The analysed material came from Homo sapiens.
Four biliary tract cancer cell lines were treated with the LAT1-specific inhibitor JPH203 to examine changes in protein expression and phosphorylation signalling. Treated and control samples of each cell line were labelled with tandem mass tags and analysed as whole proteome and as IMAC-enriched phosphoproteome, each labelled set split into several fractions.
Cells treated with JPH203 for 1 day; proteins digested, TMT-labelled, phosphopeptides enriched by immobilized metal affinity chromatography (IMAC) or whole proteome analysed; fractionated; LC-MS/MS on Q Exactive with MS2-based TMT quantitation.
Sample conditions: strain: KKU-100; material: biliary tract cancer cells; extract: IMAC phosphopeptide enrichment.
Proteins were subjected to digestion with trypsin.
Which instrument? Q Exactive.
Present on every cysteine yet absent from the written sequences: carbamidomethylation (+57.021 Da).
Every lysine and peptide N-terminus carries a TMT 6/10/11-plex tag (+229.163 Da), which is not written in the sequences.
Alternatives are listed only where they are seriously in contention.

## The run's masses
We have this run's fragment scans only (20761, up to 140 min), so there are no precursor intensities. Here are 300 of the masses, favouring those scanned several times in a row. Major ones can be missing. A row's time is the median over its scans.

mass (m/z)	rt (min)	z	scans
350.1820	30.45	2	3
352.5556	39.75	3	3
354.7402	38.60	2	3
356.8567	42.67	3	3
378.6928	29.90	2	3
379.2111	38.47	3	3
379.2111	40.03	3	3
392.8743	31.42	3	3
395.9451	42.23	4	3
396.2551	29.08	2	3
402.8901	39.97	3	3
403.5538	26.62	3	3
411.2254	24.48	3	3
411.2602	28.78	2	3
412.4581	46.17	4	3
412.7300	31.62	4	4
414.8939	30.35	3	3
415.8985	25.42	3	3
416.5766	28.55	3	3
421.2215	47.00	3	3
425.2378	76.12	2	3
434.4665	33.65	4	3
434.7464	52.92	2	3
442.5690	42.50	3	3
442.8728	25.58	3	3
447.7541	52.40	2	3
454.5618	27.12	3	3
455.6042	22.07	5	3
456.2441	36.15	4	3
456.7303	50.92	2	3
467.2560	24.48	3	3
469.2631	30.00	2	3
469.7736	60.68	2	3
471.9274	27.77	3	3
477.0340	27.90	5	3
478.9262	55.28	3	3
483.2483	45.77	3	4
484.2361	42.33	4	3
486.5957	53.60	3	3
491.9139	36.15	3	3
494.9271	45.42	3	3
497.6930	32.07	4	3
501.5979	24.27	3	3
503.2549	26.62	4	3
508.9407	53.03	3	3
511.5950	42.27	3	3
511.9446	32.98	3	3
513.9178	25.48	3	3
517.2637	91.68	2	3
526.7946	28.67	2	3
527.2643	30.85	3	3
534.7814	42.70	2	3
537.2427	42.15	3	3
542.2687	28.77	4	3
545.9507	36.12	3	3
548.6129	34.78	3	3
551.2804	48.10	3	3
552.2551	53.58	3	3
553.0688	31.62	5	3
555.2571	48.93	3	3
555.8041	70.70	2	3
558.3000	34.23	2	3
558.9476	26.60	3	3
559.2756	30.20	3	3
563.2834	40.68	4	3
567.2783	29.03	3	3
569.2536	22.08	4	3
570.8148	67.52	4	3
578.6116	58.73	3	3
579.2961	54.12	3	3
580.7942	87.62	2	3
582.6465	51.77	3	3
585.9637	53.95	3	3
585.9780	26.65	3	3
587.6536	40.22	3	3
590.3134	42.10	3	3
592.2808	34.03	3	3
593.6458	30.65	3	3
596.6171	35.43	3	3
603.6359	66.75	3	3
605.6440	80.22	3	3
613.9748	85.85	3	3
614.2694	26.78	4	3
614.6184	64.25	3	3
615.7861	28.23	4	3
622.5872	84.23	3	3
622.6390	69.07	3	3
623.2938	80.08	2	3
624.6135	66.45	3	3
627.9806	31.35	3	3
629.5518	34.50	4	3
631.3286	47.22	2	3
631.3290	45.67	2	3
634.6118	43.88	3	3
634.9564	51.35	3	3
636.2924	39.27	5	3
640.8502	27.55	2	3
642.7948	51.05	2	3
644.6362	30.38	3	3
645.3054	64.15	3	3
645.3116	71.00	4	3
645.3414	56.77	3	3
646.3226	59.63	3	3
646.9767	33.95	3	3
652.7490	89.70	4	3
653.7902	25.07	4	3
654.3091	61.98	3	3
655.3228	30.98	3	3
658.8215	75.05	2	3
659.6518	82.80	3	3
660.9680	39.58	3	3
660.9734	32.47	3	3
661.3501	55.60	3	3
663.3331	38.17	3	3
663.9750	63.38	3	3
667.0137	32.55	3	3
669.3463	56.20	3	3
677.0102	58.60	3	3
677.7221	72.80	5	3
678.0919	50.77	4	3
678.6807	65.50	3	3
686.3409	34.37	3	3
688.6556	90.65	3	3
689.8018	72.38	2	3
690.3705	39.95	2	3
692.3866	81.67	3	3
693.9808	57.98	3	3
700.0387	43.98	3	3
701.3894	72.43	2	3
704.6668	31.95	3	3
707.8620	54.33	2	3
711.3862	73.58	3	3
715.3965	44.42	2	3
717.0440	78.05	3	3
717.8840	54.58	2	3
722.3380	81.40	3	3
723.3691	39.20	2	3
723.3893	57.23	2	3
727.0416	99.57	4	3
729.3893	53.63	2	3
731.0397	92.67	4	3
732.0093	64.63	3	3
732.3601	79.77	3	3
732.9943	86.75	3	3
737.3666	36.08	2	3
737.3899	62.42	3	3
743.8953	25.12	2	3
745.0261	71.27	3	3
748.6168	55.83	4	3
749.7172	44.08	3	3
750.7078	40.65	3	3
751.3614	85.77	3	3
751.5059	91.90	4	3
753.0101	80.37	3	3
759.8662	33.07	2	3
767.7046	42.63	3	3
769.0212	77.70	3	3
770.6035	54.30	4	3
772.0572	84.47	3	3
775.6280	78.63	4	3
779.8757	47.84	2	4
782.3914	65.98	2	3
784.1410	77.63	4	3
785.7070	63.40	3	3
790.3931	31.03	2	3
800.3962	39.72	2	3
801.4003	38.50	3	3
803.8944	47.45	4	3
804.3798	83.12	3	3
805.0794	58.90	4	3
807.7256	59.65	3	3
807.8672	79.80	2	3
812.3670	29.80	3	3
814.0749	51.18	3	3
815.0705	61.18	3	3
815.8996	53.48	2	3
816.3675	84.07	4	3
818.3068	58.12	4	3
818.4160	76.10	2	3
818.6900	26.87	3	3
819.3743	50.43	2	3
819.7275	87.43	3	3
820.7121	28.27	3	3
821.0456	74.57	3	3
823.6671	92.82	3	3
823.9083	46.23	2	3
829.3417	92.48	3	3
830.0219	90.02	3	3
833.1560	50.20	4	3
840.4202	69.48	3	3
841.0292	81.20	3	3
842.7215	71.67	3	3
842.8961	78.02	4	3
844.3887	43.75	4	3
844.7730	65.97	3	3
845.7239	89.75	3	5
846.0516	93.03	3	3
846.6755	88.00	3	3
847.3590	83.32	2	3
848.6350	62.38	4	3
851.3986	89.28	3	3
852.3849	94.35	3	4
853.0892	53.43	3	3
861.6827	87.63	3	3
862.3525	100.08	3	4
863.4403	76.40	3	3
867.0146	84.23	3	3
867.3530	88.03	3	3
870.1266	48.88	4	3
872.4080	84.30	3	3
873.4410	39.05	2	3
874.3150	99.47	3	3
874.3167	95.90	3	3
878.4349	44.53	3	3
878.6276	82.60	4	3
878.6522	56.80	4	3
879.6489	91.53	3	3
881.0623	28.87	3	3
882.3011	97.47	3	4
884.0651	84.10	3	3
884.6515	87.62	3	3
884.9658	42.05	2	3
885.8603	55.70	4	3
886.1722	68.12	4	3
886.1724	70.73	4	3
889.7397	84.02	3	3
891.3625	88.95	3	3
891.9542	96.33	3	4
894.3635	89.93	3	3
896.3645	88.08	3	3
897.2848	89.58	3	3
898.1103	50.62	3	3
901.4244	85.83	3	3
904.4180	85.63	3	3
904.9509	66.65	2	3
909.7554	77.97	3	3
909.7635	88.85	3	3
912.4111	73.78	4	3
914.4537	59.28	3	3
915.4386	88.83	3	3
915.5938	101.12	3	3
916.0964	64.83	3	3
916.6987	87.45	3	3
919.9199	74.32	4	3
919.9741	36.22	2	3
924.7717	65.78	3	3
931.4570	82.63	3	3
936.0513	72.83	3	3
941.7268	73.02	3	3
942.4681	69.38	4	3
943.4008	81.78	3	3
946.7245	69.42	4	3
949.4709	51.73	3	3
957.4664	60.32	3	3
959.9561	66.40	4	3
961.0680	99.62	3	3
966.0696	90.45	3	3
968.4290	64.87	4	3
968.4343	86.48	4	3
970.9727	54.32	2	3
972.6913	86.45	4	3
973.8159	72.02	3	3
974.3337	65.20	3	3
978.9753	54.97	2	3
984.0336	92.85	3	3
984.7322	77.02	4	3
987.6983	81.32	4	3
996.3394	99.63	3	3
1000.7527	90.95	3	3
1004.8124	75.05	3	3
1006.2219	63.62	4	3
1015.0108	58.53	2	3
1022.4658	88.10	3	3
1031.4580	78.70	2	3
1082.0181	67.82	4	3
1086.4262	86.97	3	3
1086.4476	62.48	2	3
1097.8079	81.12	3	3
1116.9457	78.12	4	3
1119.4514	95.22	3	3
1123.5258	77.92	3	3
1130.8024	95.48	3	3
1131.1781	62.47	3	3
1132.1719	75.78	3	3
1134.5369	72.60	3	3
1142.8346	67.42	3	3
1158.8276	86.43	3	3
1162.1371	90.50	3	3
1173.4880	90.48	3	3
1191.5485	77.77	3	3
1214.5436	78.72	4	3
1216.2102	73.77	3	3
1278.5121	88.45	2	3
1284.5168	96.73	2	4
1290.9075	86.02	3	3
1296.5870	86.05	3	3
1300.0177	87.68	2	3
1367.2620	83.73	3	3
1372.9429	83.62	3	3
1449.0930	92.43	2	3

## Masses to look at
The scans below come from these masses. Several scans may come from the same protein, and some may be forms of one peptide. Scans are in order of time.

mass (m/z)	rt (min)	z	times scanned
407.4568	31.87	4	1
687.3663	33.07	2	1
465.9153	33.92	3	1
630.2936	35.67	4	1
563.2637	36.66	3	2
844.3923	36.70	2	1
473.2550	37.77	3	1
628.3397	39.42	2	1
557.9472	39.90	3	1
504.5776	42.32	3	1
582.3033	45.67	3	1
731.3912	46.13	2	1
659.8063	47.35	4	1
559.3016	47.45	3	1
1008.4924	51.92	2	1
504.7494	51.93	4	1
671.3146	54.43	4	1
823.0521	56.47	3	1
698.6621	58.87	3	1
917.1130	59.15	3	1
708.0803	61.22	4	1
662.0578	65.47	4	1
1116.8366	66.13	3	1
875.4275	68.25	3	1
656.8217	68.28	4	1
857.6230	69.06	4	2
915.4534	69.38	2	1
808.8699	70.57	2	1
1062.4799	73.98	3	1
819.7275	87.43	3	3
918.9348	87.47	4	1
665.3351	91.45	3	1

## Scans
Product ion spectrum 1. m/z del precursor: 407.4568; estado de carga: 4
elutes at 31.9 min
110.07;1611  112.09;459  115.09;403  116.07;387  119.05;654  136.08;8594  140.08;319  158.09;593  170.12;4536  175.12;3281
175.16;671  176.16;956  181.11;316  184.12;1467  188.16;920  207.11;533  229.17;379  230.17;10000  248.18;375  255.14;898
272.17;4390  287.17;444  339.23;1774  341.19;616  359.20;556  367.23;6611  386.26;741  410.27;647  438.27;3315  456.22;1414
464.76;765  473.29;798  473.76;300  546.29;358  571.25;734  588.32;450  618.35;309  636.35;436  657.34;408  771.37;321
Top candidate: HAYKDDS(+79.97)PR, 0.99
Source protein: A-kinase anchor protein 17A (AKAP17A, Q02040)
Ion assignments: 230.17 tag ion, 136.08 Y immonium, 367.23 b1, 272.17 y2, 438.27 b2, 175.12 y1, 339.23 a1, 110.07 H immonium, 184.12 b1++, 456.22 y4-H3PO4, 255.14 y2-NH3, 473.29 KD internal, 464.76 y6-H3PO4++, 571.25 y5-H3PO4, 410.27 a2, 341.19 y3-H3PO4, 158.09 y1-NH3, 112.09 R-NH3 immonium, 588.32 KDD internal, 636.35 YKD internal, 546.29 y7-H3PO4++

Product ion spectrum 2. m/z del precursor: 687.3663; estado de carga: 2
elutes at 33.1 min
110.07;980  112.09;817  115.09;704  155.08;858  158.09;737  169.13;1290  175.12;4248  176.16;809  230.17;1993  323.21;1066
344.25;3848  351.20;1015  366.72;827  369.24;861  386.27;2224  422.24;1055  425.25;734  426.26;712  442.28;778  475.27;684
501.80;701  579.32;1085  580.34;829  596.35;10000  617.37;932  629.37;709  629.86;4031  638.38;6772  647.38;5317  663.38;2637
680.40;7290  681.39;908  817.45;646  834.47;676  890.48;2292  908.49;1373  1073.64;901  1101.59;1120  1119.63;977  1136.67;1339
Top candidate: RGPGT(+79.97)PGPVAR, 0.90
Source protein: ADP-ribosylation factor-like protein 6-interacting protein 6 (ARL6IP6, Q8N6S5)
Ion assignments: 596.35 y6, 680.40 b5-H3PO4, 638.38 precursor-H3PO4++, 175.12 y1, 890.48 y10-H3PO4, 386.27 b1, 230.17 tag ion, 579.32 y6-NH3, 422.24 PGPVA internal, 351.20 PGPV internal, 155.08 GP internal, 580.34 b4-NH3, 112.09 R-NH3 immonium, 442.28 y4, 158.09 y1-NH3, 425.25 y4-NH3, 426.26 b2-NH3, 834.47 b7-H3PO4

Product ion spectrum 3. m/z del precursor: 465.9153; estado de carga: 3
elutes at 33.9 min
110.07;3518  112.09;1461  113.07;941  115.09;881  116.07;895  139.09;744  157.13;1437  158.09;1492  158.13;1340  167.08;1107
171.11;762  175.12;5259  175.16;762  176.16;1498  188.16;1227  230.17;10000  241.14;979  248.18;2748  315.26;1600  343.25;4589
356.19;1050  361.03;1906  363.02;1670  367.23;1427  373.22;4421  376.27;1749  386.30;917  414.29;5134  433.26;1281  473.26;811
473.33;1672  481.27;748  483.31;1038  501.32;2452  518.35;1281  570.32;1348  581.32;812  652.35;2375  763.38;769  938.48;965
Top candidate: LASQAS(+79.97)RPTR, 0.98
Source protein: Msx2-interacting protein (SPEN, Q96T58)
Ion assignments: 230.17 tag ion, 175.12 y1, 414.29 b2, 343.25 b1, 373.22 y3, 501.32 b3, 473.33 a3, 315.26 a1, 158.09 y1-NH3, 112.09 R-NH3 immonium, 433.26 precursor-H3PO4+++, 356.19 y3-NH3, 483.31 b3-H2O, 386.30 a2

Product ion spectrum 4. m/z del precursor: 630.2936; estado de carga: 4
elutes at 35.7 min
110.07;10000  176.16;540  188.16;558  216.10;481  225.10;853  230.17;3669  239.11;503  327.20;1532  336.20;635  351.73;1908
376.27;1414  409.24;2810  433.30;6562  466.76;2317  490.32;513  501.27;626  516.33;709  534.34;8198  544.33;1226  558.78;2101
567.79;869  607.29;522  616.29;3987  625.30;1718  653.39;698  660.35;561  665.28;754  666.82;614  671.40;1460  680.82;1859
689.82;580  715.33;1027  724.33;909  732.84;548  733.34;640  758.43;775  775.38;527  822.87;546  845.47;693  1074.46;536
Top candidate: KDDDS(+79.97)DDESQSSHTGK, 0.98
Source protein: E3 UFM1-protein ligase 1 (UFL1, O94874)
Ion assignments: 110.07 H immonium, 534.34 y3, 433.30 y2, 616.29 b7-H3PO4++, 230.17 tag ion, 409.24 b3++, 466.76 b4++, 558.78 b6-H3PO4++, 351.73 b2++, 680.82 b8-H3PO4++, 327.20 y4-H2O++, 671.40 y4, 376.27 y1, 724.33 b9-H3PO4++, 225.10 SH internal, 758.43 y5, 665.28 b7++, 516.33 y3-H2O, 653.39 y4-H2O, 845.47 y6, 336.20 y4++, 501.27 b5-H3PO4++, 239.11 HT internal, 216.10 SQ internal

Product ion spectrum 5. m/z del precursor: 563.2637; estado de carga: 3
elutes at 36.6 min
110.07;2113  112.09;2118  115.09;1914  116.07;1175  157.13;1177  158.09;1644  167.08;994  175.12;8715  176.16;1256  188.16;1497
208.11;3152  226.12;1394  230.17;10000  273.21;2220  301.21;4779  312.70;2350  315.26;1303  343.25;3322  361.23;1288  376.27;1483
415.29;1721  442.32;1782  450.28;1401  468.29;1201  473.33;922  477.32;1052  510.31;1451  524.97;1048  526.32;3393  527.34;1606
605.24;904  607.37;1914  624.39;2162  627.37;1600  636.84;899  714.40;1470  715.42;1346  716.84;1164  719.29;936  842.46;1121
Top candidate: LVTGDRNNS(+79.97)SCR, 0.65; alternatively LVTGDRNNSS(+79.97)CR, 0.35
The peaks do not settle the modification site.
Source protein: Gap junction alpha-1 protein (GJA1, P17302)
Ion assignments under the best match: 230.17 tag ion, 175.12 y1, 343.25 b1, 112.09 R-NH3 immonium, 442.32 b2, 158.09 y1-NH3, 715.42 b5, 315.26 a1, 719.29 y6-H3PO4, 605.24 y5-H3PO4

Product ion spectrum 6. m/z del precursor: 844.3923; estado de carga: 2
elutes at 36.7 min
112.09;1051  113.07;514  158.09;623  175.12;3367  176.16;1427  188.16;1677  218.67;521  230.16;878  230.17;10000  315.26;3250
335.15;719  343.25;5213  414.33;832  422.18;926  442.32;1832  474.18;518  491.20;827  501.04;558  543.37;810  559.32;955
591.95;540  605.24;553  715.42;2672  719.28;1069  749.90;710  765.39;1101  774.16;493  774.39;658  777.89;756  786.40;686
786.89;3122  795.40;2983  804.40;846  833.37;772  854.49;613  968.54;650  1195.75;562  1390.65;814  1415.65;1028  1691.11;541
Top candidate: LVTGDRNNS(+79.97)SCR, 0.90; alternatively LVTGDRNNSS(+79.97)CR, 0.10
The peaks do not settle the modification site.
Source protein: Gap junction alpha-1 protein (GJA1, P17302)
Ion assignments under the best match: 230.17 tag ion, 343.25 b1, 175.12 y1, 315.26 a1, 795.40 precursor-H3PO4++, 715.42 b5, 442.32 b2, 719.28 y6-H3PO4, 112.09 R-NH3 immonium, 422.18 y3, 414.33 a2, 491.20 y4-H3PO4, 543.37 b3, 335.15 y2, 968.54 b7-NH3, 158.09 y1-NH3, 854.49 b6-NH3, 605.24 y5-H3PO4

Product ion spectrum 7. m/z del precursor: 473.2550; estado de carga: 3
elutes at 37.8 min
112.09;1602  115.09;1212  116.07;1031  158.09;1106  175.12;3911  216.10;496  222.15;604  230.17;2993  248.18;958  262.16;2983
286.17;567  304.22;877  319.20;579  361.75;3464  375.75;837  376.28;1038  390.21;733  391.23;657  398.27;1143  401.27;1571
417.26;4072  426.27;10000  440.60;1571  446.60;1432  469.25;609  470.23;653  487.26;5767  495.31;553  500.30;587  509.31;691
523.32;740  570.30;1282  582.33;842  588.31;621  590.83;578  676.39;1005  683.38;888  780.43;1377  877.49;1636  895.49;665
Top candidate: GRPPLT(+79.97)PSQR, 0.99
Source protein: Histone-lysine N-methyltransferase 2B (KMT2B, Q9UMN6)
Ion assignments: 426.27 b2-NH3, 487.26 y4, 417.26 b6-H3PO4++, 175.12 y1, 230.17 tag ion, 262.16 b3-NH3++, 877.49 y8-H3PO4, 112.09 R-NH3 immonium, 440.60 precursor-H3PO4+++, 780.43 y7-H3PO4, 570.30 y5-H3PO4, 158.09 y1-NH3, 683.38 y6-H3PO4, 375.75 b5++, 523.32 b3-NH3, 390.21 y3, 509.31 b8-H3PO4++, 470.23 y4-NH3, 469.25 y4-H2O, 222.15 b2++, 319.20 b4++, 216.10 SQ internal

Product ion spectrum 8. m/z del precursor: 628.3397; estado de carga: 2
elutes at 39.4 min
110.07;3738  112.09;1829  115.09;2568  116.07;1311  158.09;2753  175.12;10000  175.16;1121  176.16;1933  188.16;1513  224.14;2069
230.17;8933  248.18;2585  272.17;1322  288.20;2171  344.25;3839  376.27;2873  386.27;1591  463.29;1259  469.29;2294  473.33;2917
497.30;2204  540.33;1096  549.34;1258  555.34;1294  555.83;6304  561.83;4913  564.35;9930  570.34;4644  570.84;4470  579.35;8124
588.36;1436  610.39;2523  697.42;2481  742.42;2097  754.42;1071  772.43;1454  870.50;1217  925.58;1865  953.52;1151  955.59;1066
Top candidate: RGALSSS(+79.97)LR, 0.60; alternatively RGALSS(+79.97)SLR, 0.20; alternatively RGALS(+79.97)SSLR, 0.10
The peaks do not settle the modification site.
Source protein: IQ motif and SEC7 domain-containing protein 2 (IQSEC2, Q5JU85)
Ion assignments under the best match: 175.12 y1, 230.17 tag ion, 579.35 precursor-H3PO4++, 158.09 y1-NH3, 610.39 b4-NH3, 697.42 b5-NH3, 497.30 b3-NH3, 288.20 y2, 112.09 R-NH3 immonium, 386.27 b1, 772.43 y8-H3PO4, 870.50 b7-H3PO4

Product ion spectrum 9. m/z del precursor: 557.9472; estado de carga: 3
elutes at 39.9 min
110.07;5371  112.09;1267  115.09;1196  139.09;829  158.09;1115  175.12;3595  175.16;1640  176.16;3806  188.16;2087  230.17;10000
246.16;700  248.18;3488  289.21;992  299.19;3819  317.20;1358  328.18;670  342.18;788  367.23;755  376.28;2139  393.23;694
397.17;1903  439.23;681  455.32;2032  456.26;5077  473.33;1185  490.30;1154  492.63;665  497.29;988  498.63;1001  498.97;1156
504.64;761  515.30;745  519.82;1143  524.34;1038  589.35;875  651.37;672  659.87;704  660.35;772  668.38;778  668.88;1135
Top candidate: no reliable match

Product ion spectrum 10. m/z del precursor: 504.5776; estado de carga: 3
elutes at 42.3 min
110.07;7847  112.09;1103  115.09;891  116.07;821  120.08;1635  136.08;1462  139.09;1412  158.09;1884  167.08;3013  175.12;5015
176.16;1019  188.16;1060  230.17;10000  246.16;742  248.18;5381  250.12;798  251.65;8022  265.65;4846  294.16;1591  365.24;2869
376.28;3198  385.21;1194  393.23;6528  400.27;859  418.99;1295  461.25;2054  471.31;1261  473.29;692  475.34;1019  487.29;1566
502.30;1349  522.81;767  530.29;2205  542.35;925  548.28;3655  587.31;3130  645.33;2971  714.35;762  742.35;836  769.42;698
Top candidate: YHGLS(+79.97)PSSQAR, 0.99
Source protein: ATP-dependent DNA helicase Q4 (RECQL4, O94761)
Ion assignments: 230.17 tag ion, 110.07 H immonium, 393.23 b1, 175.12 y1, 265.65 b2++, 548.28 y5, 587.31 b3, 645.33 y6, 365.24 a1, 530.29 b2, 461.25 y4, 158.09 y1-NH3, 294.16 b3++, 136.08 Y immonium, 502.30 a2, 385.21 b5-H3PO4++, 112.09 R-NH3 immonium, 714.35 y7-H3PO4, 246.16 y2, 769.42 b5-H3PO4

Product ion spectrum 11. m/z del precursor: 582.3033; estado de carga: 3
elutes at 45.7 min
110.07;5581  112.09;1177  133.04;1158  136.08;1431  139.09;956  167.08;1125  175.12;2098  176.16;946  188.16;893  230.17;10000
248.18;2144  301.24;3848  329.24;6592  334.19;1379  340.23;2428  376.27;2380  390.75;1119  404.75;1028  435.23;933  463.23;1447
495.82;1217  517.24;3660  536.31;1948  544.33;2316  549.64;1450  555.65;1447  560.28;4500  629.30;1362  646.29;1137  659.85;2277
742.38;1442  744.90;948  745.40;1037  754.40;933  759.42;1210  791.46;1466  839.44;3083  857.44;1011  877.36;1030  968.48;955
Top candidate: VPPREPLS(+79.97)PSNSR, 0.99
Source protein: ERBB receptor feedback inhibitor 1 (ERRFI1, Q9UJM3)
Ion assignments: 230.17 tag ion, 329.24 b1, 560.28 y5, 301.24 a1, 839.44 y8-H3PO4, 340.23 b4++, 544.33 b8-H3PO4++, 659.85 y12-H3PO4++, 175.12 y1, 791.46 b5-NH3, 549.64 precursor-H3PO4+++, 463.23 y4, 742.38 b11++, 629.30 y6-H3PO4, 112.09 R-NH3 immonium, 404.75 b5++, 968.48 y9-H3PO4

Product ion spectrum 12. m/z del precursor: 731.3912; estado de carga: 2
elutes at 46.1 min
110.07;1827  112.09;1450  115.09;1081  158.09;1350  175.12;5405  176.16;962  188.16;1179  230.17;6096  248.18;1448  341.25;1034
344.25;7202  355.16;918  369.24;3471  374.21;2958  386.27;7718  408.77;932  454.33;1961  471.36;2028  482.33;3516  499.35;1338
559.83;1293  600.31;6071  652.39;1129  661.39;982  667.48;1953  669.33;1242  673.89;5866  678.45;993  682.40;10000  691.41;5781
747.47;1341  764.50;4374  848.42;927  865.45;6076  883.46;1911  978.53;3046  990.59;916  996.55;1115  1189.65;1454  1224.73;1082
Top candidate: RIPVS(+79.97)PEQAR, 0.99
Source protein: Actin-related protein 8 (ACTR8, Q9H981)
Ion assignments: 682.40 precursor-H3PO4++, 386.27 b1, 230.17 tag ion, 865.45 y8-H3PO4, 600.31 y5, 175.12 y1, 764.50 b5-H3PO4, 482.33 b2-NH3, 978.53 y9-H3PO4, 374.21 y3, 471.36 a2, 112.09 R-NH3 immonium, 158.09 y1-NH3, 499.35 b2, 559.83 b8-H3PO4++, 669.33 y6-H3PO4, 678.45 b4-NH3, 355.16 PEQ internal, 990.59 b7-H3PO4

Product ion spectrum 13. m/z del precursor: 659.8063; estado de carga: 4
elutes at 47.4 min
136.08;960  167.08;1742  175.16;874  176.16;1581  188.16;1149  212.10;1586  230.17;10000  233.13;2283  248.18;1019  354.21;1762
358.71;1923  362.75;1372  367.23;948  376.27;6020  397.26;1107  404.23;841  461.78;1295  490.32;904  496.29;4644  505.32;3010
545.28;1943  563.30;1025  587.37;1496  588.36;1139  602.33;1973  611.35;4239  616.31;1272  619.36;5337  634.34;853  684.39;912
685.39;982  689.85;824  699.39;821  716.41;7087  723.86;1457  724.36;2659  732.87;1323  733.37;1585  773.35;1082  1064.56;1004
Top candidate: HKS(+79.97)ES(+79.97)PCESPYPNEK, 0.95
Source protein: THO complex subunit 2 (THOC2, Q8NI27)
Ion assignments: 230.17 tag ion, 716.41 y4, 376.27 y1, 619.36 y3, 505.32 y2, 602.33 y3-NH3, 545.28 b5-H3PO4++, 358.71 y4++, 212.10 PN internal, 362.75 b2++, 461.78 b4-H3PO4++, 397.26 b3-H3PO4++, 136.08 Y immonium, 367.23 b1, 699.39 y4-NH3

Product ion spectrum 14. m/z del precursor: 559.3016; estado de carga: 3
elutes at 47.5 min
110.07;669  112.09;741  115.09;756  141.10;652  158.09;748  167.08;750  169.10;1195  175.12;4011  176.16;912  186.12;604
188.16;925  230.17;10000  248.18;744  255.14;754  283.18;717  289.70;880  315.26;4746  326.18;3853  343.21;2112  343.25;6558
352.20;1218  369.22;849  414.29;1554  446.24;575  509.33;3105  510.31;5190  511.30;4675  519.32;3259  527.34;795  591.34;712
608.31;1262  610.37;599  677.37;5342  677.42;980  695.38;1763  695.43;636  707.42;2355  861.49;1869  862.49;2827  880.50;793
Top candidate: T(+79.97)NSLSRPGALPPR picked at isotope +1, 0.50; alternatively TNS(+79.97)LSRPGALPPR picked at isotope +1, 0.20; alternatively TNSLS(+79.97)RPGALPPR picked at isotope +1, 0.10; alternatively anything else, 0.20
The peaks do not settle the modification site.
Source protein: SH3 domain-containing kinase-binding protein 1 (SH3KBP1, Q96B97), if the peptide is right
Ion assignments under the best match: 230.17 tag ion, 175.12 y1, 707.42 y7, 352.20 y3-NH3, 369.22 y3, 255.14 y2-NH3, 158.09 y1-NH3, 112.09 R-NH3 immonium, 610.37 y6

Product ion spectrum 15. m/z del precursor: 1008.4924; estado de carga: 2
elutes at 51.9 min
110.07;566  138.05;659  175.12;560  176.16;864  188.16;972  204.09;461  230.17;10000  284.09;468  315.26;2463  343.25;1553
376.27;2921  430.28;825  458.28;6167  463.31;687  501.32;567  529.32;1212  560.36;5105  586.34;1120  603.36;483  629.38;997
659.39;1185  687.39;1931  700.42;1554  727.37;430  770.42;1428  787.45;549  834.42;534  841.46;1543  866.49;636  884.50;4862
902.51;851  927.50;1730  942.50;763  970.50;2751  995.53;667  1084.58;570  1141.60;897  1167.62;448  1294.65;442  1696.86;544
Top candidate: IDAGTM(+15.99)AEPSAS(+79.97)PSK, 0.98
Source protein: Uncharacterized protein C9orf40 (C9orf40, Q8IXQ3)
Ion assignments: 230.17 tag ion, 458.28 b2, 560.36 y3, 884.50 y7-H3PO4, 376.27 y1, 970.50 b8-CH4SO, 315.26 a1, 687.39 b5, 700.42 y5-H3PO4, 343.25 b1, 841.46 b7-CH4SO, 770.42 b6-CH4SO, 529.32 b3, 659.39 a5, 586.34 b4, 629.38 y4-H3PO4, 430.28 a2, 463.31 y2, 1084.58 y9-H3PO4, 501.32 a3, 787.45 y6-H3PO4, 834.42 b6

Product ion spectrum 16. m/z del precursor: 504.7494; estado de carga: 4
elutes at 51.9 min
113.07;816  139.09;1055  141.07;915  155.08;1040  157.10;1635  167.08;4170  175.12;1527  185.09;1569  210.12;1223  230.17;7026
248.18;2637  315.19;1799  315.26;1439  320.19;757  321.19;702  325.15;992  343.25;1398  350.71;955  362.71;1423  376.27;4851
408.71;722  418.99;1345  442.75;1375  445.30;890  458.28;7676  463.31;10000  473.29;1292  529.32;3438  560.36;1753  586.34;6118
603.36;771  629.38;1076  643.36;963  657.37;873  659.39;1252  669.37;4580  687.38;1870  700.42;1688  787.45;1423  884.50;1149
Same neutral mass as scan 15, in a different charge state and at about the same time. Recurring here: that scan's b1, b2, b3, b4, b5, y1, y2 and y3.
Top candidate: IDAGTM(+15.99)AEPSAS(+79.97)PSK, 0.99
Source protein: Uncharacterized protein C9orf40 (C9orf40, Q8IXQ3)
Ion assignments: 463.31 y2, 458.28 b2, 230.17 tag ion, 586.34 b4, 376.27 y1, 669.37 b5-H2O, 167.08 PS-H2O internal, 529.32 b3, 687.38 b5, 315.19 y4-H3PO4++, 560.36 y3, 700.42 y5-H3PO4, 157.10 PS-CO internal, 185.09 PS internal, 315.26 a1, 787.45 y6-H3PO4, 343.25 b1, 442.75 y7-H3PO4++, 659.39 a5, 884.50 y7-H3PO4, 629.38 y4-H3PO4, 350.71 y5-H3PO4++, 445.30 y2-H2O

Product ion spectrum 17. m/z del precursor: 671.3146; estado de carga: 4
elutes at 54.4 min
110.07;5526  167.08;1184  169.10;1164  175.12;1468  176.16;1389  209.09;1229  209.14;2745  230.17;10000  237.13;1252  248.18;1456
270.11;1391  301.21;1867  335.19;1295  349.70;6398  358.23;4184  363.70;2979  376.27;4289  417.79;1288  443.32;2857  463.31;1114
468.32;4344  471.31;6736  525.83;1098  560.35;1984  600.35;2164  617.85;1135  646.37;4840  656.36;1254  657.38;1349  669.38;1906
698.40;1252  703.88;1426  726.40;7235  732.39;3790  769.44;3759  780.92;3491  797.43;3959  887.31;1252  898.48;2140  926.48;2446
Top candidate: AGLES(+79.97)GAEPGDGDS(+79.97)DTTKK, 0.90
Source protein: H/ACA ribonucleoprotein complex subunit DKC1 (DKC1, O60832)
Ion assignments: 230.17 tag ion, 726.40 b6-H3PO4, 471.31 b3, 646.37 y8-H3PO4++, 468.32 y4++, 376.27 y1, 358.23 b2, 797.43 b7-H3PO4, 732.39 y10-H3PO4++, 780.92 y11-H3PO4++, 443.32 a3, 926.48 b8-H3PO4, 600.35 b4, 560.35 y6-H3PO4++, 669.38 b5-H3PO4, 301.21 b1, 703.88 y9-H3PO4++, 270.11 PGD internal, 417.79 y3++, 617.85 y7-H3PO4++, 525.83 y5++

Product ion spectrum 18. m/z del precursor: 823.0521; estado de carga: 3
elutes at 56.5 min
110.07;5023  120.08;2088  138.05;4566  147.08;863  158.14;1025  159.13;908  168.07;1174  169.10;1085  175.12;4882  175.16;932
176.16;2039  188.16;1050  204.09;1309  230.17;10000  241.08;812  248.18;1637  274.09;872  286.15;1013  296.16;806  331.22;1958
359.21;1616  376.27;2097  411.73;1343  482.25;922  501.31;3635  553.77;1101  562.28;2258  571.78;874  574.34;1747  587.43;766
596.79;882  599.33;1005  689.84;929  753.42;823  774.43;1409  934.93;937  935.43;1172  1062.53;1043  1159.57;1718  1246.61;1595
Top candidate: ETRHS(+79.97)WDSPAFNNDVVQR, 0.99
Source protein: IQ motif and SEC7 domain-containing protein 2 (IQSEC2, Q5JU85)
Ion assignments: 230.17 tag ion, 110.07 H immonium, 175.12 y1, 501.31 y4, 562.28 b7-H3PO4++, 120.08 F immonium, 331.22 a1, 1159.57 y10, 359.21 b1, 1246.61 y11, 411.73 b5-H3PO4++, 935.43 b14-H3PO4++ isotope, 169.10 PA internal, 1062.53 y9, 286.15 y2-NH3, 599.33 b3-NH3, 934.93 b14-H3PO4++, 689.84 b10-H3PO4++, 571.78 y10-NH3++, 753.42 b4

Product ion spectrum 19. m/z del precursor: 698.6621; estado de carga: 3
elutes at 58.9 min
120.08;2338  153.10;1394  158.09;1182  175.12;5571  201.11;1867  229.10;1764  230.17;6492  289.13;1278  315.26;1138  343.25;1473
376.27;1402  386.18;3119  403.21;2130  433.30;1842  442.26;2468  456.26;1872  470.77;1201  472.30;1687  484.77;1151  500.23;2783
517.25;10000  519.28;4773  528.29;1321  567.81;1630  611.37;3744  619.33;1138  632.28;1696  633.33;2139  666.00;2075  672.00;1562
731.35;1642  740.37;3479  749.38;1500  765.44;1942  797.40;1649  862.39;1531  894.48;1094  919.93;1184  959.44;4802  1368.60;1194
Top candidate: IERPGEGS(+79.97)PMVDNPMR, 0.99
Source protein: E3 ubiquitin-protein ligase UHRF1 (UHRF1, Q96T88)
Ion assignments: 517.25 y4, 230.17 tag ion, 175.12 y1, 959.44 y8, 519.28 b8-H3PO4++, 611.37 b3-NH3, 740.37 b12-H3PO4++, 386.18 y3-NH3, 500.23 y4-NH3, 633.33 b10-H3PO4++, 403.21 y3, 666.00 precursor-H3PO4+++, 765.44 b5-NH3, 456.26 b6++, 201.11 PM-CO internal, 229.10 PM internal, 632.28 y5, 472.30 b2, 797.40 b13-H3PO4++, 731.35 y6, 567.81 b9-H3PO4++, 862.39 y7, 343.25 b1, 289.13 y2-NH3, 1368.60 y13-H3PO4, 158.09 y1-NH3, 484.77 b7++, 315.26 a1, 894.48 b6-NH3

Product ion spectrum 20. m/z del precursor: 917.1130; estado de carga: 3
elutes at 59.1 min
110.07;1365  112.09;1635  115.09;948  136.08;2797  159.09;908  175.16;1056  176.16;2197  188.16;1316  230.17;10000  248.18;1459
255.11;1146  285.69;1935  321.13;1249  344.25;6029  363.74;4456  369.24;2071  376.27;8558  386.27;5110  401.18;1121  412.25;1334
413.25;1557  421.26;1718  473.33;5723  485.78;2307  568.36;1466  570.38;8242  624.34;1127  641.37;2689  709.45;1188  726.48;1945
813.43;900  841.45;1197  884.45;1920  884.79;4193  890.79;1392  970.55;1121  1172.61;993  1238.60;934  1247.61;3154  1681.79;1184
Top candidate: RWS(+79.97)AEVTSSTYSDEDRPPK, 0.75; alternatively RWSAEVTS(+79.97)STYSDEDRPPK, 0.05; alternatively RWSAEVT(+79.97)SSTYSDEDRPPK, 0.05; alternatively RWSAEVTSS(+79.97)TYSDEDRPPK, 0.05
The peaks do not settle the modification site.
Source protein: ERBB receptor feedback inhibitor 1 (ERRFI1, Q9UJM3)
Ion assignments under the best match: 230.17 tag ion, 376.27 y1, 570.38 y3, 473.33 y2, 386.27 b1, 363.74 y4++, 884.79 precursor-H3PO4+++ isotope, 136.08 Y immonium, 641.37 b3-H3PO4, 485.78 y6++, 726.48 y4, 285.69 y3++, 884.45 precursor-H3PO4+++, 421.26 y5++, 112.09 R-NH3 immonium, 412.25 y5-H2O++, 841.45 b5-H3PO4, 709.45 y4-NH3, 1681.79 b13-H3PO4, 401.18 EDR internal, 970.55 y6, 1172.61 y8, 159.09 W immonium

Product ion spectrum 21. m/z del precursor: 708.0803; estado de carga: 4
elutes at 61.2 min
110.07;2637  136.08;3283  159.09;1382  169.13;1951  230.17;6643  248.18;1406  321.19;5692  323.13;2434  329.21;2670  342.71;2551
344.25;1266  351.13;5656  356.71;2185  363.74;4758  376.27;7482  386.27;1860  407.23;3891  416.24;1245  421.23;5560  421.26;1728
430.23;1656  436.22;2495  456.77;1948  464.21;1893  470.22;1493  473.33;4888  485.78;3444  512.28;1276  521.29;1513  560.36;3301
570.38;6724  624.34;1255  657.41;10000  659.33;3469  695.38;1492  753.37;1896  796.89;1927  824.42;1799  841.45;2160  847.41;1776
Top candidate: RWS(+79.97)AEVTSSTYS(+79.97)DEDRPPK, 0.65; alternatively RWS(+79.97)AEVTSST(+79.97)YSDEDRPPK, 0.15; alternatively RWS(+79.97)AEVTSS(+79.97)TYSDEDRPPK, 0.10
The peaks do not settle the modification site.
Source protein: ERBB receptor feedback inhibitor 1 (ERRFI1, Q9UJM3)
Ion assignments under the best match: 376.27 y1, 570.38 y3, 230.17 tag ion, 321.19 b3-H3PO4++, 421.23 b5-H3PO4++, 473.33 y2, 363.74 y4++, 659.33 y9-H3PO4++, 485.78 y6++, 136.08 Y immonium, 356.71 b4-H3PO4++, 841.45 b5-H3PO4, 796.89 y12-H3PO4++, 753.37 y11-H3PO4++, 386.27 b1, 847.41 y13-H3PO4++, 421.26 y5++, 521.29 b7-H3PO4++, 470.22 b5++, 159.09 W immonium

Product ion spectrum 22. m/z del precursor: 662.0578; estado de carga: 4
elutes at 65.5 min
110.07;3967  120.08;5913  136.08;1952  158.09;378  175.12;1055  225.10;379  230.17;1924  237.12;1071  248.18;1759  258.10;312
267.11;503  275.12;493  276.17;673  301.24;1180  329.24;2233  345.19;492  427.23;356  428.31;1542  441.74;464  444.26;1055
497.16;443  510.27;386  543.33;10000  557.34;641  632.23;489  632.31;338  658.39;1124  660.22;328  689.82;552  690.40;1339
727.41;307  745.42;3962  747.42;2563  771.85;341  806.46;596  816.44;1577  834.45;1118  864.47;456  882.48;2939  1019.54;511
Top candidate: VVDFGSATYDDEHHSTLVS(+79.97)TR, 0.90; alternatively VVDFGSATYDDEHHSTLVST(+79.97)R, 0.05
The peaks do not settle the modification site.
Source protein: Dual specificity protein kinase CLK1 (CLK1, P49759) (or a close relative)
Ion assignments under the best match: 543.33 b3, 120.08 F immonium, 110.07 H immonium, 745.42 y7-H3PO4, 882.48 y8-H3PO4, 747.42 b5, 329.24 b1, 136.08 Y immonium, 230.17 tag ion, 816.44 b6-H2O, 428.31 b2, 690.40 b4, 301.24 a1, 658.39 y6-H3PO4, 834.45 b6, 175.12 y1, 444.26 y4-H3PO4, 276.17 y2, 557.34 y5-H3PO4, 806.46 a6, 689.82 y12-H3PO4++, 1019.54 y9-H3PO4, 267.11 EH internal, 275.12 HH internal, 345.19 y3-H3PO4, 441.74 y8-H3PO4++, 497.16 DDEH internal, 510.27 y9-H3PO4++, 225.10 HS internal, 158.09 y1-NH3, 632.31 y11-H3PO4++

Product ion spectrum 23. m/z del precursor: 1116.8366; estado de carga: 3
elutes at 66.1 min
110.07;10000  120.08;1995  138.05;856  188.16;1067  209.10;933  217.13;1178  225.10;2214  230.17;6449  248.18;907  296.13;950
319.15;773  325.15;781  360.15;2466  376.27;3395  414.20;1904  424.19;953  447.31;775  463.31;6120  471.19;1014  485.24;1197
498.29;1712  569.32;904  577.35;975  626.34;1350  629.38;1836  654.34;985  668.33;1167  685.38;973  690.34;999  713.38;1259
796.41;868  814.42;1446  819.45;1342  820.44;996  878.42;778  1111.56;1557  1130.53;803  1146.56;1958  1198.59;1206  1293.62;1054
Top candidate: M(+15.99)GQAGSTIS(+79.97)NSHAQPFDFPDDNQNSK picked at isotope +1, 0.35; alternatively M(+15.99)GQAGSTISNS(+79.97)HAQPFDFPDDNQNSK picked at isotope +1, 0.30; alternatively M(+15.99)GQAGSTIS(+79.97)N(+0.98)SHAQPFDFPDDNQNSK, 0.10; alternatively M(+15.99)GQAGS(+79.97)TISNSHAQPFDFPDDNQNSK picked at isotope +1, 0.05; alternatively anything else, 0.20
Source protein: Gap junction alpha-1 protein (GJA1, P17302)
Ion assignments under the best match: 110.07 H immonium, 230.17 tag ion, 463.31 y2, 376.27 y1, 360.15 PFD internal, 225.10 SH internal, 120.08 F immonium, 1146.56 y8, 498.29 b3-CH4SO, 814.42 b7-CH4SO, 626.34 b5-CH4SO, 819.45 y5, 713.38 b6-CH4SO, 1293.62 y9, 690.34 b5, 577.35 y3, 424.19 SHAQ internal, 296.13 SHA internal, 209.10 HA internal, 569.32 b4-CH4SO, 878.42 b7

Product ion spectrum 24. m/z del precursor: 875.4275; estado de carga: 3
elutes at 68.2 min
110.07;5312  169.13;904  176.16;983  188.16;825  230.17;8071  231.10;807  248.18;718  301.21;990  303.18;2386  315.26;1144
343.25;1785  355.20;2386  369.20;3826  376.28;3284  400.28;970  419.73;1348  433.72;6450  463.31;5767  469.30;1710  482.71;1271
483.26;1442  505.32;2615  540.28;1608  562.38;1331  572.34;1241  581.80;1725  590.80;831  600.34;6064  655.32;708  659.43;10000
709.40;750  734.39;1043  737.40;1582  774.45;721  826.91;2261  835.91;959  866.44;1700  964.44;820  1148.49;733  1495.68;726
Top candidate: AVS(+79.97)MHEVNTEVTENDPVSK, 0.99
Source protein: Sodium/calcium exchanger 1 (SLC8A1, P32418)
Ion assignments: 659.43 y4, 230.17 tag ion, 433.72 b6-H3PO4++, 600.34 b4-H3PO4, 463.31 y2, 110.07 H immonium, 369.20 b5-H3PO4++, 376.28 y1, 469.30 b3-H3PO4, 866.44 b6-H3PO4, 540.28 b8-H3PO4++, 737.40 b5-H3PO4, 483.26 b7-H3PO4++, 562.38 y3, 482.71 b6++, 301.21 b1, 400.28 b2, 590.80 b9-H3PO4++, 231.10 TE internal, 774.45 y5, 655.32 b10-H3PO4++

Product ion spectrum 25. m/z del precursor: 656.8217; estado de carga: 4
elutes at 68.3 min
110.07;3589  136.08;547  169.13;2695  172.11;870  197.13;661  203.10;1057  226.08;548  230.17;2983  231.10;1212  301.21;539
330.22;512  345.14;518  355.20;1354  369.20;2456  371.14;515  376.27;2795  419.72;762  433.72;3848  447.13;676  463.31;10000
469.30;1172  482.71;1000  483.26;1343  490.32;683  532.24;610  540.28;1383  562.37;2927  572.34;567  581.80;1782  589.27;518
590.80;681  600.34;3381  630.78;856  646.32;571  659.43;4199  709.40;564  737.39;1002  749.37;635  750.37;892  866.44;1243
The same neutral mass as scan 24, in a different charge state and at about the same time. The peaks in common include scan 24's b1, b6++, y1, y2, y3 and y4.
Top candidate: AVS(+79.97)MHEVNTEVTENDPVSK, 0.99
Source protein: Sodium/calcium exchanger 1 (SLC8A1, P32418)
Ion assignments: 463.31 y2, 659.43 y4, 433.72 b6-H3PO4++, 110.07 H immonium, 600.34 b4-H3PO4, 230.17 tag ion, 562.37 y3, 376.27 y1, 169.13 PV-CO internal, 369.20 b5-H3PO4++, 540.28 b8-H3PO4++, 483.26 b7-H3PO4++, 866.44 b6-H3PO4, 231.10 TE internal, 469.30 b3-H3PO4, 203.10 TE-CO internal, 737.39 b5-H3PO4, 482.71 b6++, 630.78 b9-H2O++, 590.80 b9-H3PO4++, 197.13 PV internal, 532.24 b7++, 301.21 b1, 345.14 NTE internal, 589.27 b8++, 330.22 y4++

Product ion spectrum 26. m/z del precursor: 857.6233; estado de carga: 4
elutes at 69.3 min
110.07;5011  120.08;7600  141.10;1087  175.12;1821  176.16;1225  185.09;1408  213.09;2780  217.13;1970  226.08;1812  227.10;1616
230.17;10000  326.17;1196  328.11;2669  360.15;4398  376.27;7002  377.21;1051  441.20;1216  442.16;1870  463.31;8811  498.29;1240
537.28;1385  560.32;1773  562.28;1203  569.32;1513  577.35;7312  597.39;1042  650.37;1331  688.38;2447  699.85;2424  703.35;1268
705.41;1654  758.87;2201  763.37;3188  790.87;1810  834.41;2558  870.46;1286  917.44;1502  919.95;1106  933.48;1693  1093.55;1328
Top candidate: M(+15.99)GQAGS(+79.97)TISNS(+79.97)HAQPFDFPDDNQNSK, 0.15; alternatively M(+15.99)GQAGS(+79.97)TIS(+79.97)NSHAQPFDFPDDNQNSK, 0.15; alternatively M(+15.99)GQAGS(+79.97)T(+79.97)ISNSHAQPFDFPDDNQNSK, 0.10; alternatively M(+15.99)GQAGST(+79.97)ISNS(+79.97)HAQPFDFPDDNQNSK, 0.05; alternatively anything else, 0.55
The peaks do not settle the modification site.
Source protein: Gap junction alpha-1 protein (GJA1, P17302), if the peptide is right
Ion assignments under the best match: 230.17 tag ion, 463.31 y2, 120.08 F immonium, 577.35 y3, 376.27 y1, 110.07 H immonium, 360.15 PFD internal, 213.09 PD internal, 328.11 PDD internal, 688.38 y4-NH3, 442.16 PDDN internal, 560.32 y3-NH3, 705.41 y4, 569.32 b4-CH4SO, 917.44 y6-NH3, 185.09 PD-CO internal, 498.29 b3-CH4SO, 562.28 b3, 377.21 b1

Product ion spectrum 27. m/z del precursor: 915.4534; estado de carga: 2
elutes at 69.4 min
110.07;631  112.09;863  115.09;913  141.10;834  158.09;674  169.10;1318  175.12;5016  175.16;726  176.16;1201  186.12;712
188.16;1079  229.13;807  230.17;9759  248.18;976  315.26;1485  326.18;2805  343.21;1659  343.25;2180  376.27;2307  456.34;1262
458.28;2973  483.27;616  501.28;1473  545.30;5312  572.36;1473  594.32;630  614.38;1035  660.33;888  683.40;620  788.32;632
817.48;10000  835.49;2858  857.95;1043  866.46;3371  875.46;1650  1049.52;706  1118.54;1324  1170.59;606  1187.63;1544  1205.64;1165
Top candidate: LDRS(+79.97)FLEDTTPAR, 0.99
Source protein: Rab-like protein 6 (RABL6, Q3YEC7)
Ion assignments: 230.17 tag ion, 545.30 y5, 175.12 y1, 866.46 precursor-H3PO4++, 458.28 b2, 326.18 y3-NH3, 343.25 b1, 343.21 y3, 1187.63 b8-H3PO4, 315.26 a1, 1118.54 y10-H3PO4, 169.10 PA internal, 614.38 b3, 660.33 y6, 112.09 R-NH3 immonium, 141.10 PA-CO internal, 229.13 y2-NH3, 1049.52 y9, 158.09 y1-NH3, 594.32 b8-H3PO4++, 683.40 b4-H3PO4

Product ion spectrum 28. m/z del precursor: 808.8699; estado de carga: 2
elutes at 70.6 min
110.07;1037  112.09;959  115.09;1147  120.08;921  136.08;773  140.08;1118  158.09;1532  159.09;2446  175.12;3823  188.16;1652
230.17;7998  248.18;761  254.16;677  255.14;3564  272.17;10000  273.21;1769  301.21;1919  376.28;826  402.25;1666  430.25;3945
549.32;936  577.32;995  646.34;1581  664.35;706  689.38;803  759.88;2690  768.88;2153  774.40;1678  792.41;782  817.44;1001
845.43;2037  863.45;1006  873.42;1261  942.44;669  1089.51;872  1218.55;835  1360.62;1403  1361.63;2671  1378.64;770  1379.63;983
Top candidate: AEFS(+79.97)AGAWSEPR, 0.85; alternatively AEFSAGAWS(+79.97)EPR, 0.15
The peaks do not settle the modification site.
Source protein: ADP-ribosylation factor-like protein 6-interacting protein 6 (ARL6IP6, Q8N6S5)
Ion assignments under the best match: 272.17 y2, 230.17 tag ion, 430.25 b2, 175.12 y1, 255.14 y2-NH3, 759.88 precursor-H3PO4++, 159.09 W immonium, 845.43 b7-H3PO4, 301.21 b1, 273.21 a1, 774.40 b6-H3PO4, 402.25 a2, 646.34 b4-H3PO4, 158.09 y1-NH3, 873.42 y8, 577.32 b3, 112.09 R-NH3 immonium, 549.32 a3, 120.08 F immonium, 1089.51 y10-H3PO4, 1218.55 y11-H3PO4, 254.16 y2-H2O, 942.44 y9-H3PO4

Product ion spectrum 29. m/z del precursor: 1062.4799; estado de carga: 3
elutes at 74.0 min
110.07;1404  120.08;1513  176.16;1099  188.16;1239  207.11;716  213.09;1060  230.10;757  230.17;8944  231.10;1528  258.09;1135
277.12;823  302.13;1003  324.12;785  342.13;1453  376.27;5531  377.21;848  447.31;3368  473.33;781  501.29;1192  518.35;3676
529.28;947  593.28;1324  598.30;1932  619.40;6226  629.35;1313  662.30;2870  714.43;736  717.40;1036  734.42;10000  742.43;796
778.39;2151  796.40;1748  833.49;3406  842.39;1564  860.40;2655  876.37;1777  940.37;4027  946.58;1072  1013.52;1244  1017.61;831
Top candidate: unassigned

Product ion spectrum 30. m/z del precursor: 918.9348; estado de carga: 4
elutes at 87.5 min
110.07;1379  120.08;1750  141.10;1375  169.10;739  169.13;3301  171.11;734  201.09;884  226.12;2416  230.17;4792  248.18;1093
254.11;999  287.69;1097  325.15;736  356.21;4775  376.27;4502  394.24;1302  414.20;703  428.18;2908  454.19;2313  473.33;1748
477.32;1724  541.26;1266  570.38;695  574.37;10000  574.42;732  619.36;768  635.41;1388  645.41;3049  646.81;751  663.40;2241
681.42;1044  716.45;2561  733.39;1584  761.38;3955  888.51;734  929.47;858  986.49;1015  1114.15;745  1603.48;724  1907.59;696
Top candidate: GS(+79.97)PPLPAGPVPS(+79.97)QDITLS(+79.97)SEEEAEVAAPTK, 0.20; alternatively GS(+79.97)PPLPAGPVPS(+79.97)QDITLSS(+79.97)EEEAEVAAPTK, 0.15; alternatively GS(+79.97)PPLPAGPVPS(+79.97)QDIT(+79.97)LSSEEEAEVAAPTK, 0.15; alternatively GS(+79.97)PPLPAGPVPSQDITLS(+79.97)S(+79.97)EEEAEVAAPTK, 0.15; alternatively anything else, 0.35
The peaks do not settle the modification site.
Source protein: Rab-like protein 6 (RABL6, Q3YEC7), if the peptide is right
Ion assignments under the best match: 574.37 y3, 230.17 tag ion, 356.21 b2-H3PO4, 376.27 y1, 761.38 b5, 645.41 y4, 716.45 y5, 226.12 PAG internal, 454.19 b2, 663.40 b5-H3PO4, 477.32 y2, 733.39 a5, 141.10 PA-CO internal, 287.69 y3++, 986.49 b8, 201.09 EA internal, 929.47 b7, 169.10 PA internal, 888.51 b8-H3PO4, 171.11 VA internal

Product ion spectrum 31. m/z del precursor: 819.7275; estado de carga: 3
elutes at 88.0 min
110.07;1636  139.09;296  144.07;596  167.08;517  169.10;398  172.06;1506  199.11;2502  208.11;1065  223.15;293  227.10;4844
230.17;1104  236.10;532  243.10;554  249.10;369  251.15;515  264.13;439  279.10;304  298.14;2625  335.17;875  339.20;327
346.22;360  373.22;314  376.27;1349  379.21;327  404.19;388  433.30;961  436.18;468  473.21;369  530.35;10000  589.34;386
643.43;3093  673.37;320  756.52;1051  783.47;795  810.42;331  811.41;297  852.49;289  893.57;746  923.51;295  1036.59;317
Top candidate: no peptide assigned

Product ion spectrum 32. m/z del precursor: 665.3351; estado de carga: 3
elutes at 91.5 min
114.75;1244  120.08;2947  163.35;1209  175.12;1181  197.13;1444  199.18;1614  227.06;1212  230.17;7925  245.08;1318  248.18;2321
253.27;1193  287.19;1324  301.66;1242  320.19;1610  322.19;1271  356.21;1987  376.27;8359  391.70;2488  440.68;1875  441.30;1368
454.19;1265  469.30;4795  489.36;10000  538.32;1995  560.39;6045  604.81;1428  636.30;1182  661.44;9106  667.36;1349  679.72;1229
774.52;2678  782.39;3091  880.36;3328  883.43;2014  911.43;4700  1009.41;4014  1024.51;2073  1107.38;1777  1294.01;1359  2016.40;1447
Top candidate: GS(+79.97)IS(+79.97)EDELITAIK, 0.99
Source protein: Reticulon-1 (RTN1, Q16799)
Ion assignments: 489.36 y2, 661.44 y4, 376.27 y1, 230.17 tag ion, 560.39 y3, 469.30 b3-H3PO4, 1009.41 b7-H3PO4, 880.36 b6-H3PO4, 774.52 y5, 356.21 b2-H3PO4, 1107.38 b7, 287.19 b1, 245.08 ED internal, 454.19 b2, 227.06 ED-H2O internal, 636.30 b4-H3PO4

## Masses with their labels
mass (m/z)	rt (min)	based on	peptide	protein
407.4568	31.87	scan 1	HAYKDDS(+79.97)PR	AKAP17A
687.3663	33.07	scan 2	RGPGT(+79.97)PGPVAR	ARL6IP6
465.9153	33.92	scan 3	LASQAS(+79.97)RPTR	SPEN
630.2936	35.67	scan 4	KDDDS(+79.97)DDESQSSHTGK	UFL1
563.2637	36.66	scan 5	LVTGDRNNS(+79.97)SCR (site uncertain)	GJA1
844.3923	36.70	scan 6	LVTGDRNNS(+79.97)SCR (site uncertain)	GJA1
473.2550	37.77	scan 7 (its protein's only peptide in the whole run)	GRPPLT(+79.97)PSQR	KMT2B (rests on one peptide)
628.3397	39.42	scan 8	RGALSSS(+79.97)LR (site uncertain)	IQSEC2
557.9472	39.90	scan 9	unknown	-
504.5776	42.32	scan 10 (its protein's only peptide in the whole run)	YHGLS(+79.97)PSSQAR	RECQL4 (rests on one peptide)
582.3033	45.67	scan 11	VPPREPLS(+79.97)PSNSR	ERRFI1
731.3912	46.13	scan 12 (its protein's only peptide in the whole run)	RIPVS(+79.97)PEQAR	ACTR8 (rests on one peptide)
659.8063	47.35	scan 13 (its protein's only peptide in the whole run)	HKS(+79.97)ES(+79.97)PCESPYPNEK	THOC2 (rests on one peptide)
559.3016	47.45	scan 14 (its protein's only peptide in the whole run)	T(+79.97)NSLSRPGALPPR picked at isotope +1 (uncertain)	SH3KBP1, if the peptide is right (rests on one peptide)
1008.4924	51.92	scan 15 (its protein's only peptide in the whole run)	IDAGTM(+15.99)AEPSAS(+79.97)PSK	C9orf40 (rests on one peptide)
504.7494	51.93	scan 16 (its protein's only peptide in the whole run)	IDAGTM(+15.99)AEPSAS(+79.97)PSK	C9orf40 (rests on one peptide)
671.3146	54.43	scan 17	AGLES(+79.97)GAEPGDGDS(+79.97)DTTKK	DKC1
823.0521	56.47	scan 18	ETRHS(+79.97)WDSPAFNNDVVQR	IQSEC2
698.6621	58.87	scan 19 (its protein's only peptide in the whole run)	IERPGEGS(+79.97)PMVDNPMR	UHRF1 (rests on one peptide)
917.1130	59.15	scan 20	RWS(+79.97)AEVTSSTYSDEDRPPK (site uncertain)	ERRFI1
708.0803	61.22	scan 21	RWS(+79.97)AEVTSSTYS(+79.97)DEDRPPK (site uncertain)	ERRFI1
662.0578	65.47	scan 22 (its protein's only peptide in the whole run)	VVDFGSATYDDEHHSTLVS(+79.97)TR (site uncertain)	CLK1 (or a close relative) (rests on one peptide)
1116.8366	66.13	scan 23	M(+15.99)GQAGSTIS(+79.97)NSHAQPFDFPDDNQNSK picked at isotope +1 (modification uncertain)	GJA1
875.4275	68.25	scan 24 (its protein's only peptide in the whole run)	AVS(+79.97)MHEVNTEVTENDPVSK	SLC8A1 (rests on one peptide)
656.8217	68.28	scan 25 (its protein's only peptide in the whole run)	AVS(+79.97)MHEVNTEVTENDPVSK	SLC8A1 (rests on one peptide)
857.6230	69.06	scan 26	M(+15.99)GQAGS(+79.97)TISNS(+79.97)HAQPFDFPDDNQNSK (only a guess)	GJA1, if the peptide is right
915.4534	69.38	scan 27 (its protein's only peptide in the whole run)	LDRS(+79.97)FLEDTTPAR	RABL6 (rests on one peptide)
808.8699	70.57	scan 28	AEFS(+79.97)AGAWSEPR (site uncertain)	ARL6IP6
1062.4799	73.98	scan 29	unknown	-
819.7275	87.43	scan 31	unknown	-
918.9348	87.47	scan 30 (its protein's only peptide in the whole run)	GS(+79.97)PPLPAGPVPS(+79.97)QDITLS(+79.97)SEEEAEVAAPTK (only a guess)	RABL6, if the peptide is right (rests on one peptide)
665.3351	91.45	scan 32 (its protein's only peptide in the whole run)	GS(+79.97)IS(+79.97)EDELITAIK	RTN1 (rests on one peptide)

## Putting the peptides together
- Scans 2 and 28: 2 peptides of ADP-ribosylation factor-like protein 6-interacting protein 6 (ARL6IP6, Q8N6S5). These scans cover residues 15-25 and 57-68 of its 226 residues.
- Scans 5, 6 and 23: 2 peptides of Gap junction alpha-1 protein (GJA1, P17302). These scans cover residues 288-299 and 320-345 of its 382 residues. Scan 26 may belong here too.
- Scans 8 and 18: 2 peptides of IQ motif and SEC7 domain-containing protein 2 (IQSEC2, Q5JU85). These scans cover residues 737-754 and 1137-1145 of its 1488 residues.
- Scans 11, 20 and 21: 2 peptides of ERBB receptor feedback inhibitor 1 (ERRFI1, Q9UJM3). These scans cover residues 300-331 of its 462 residues.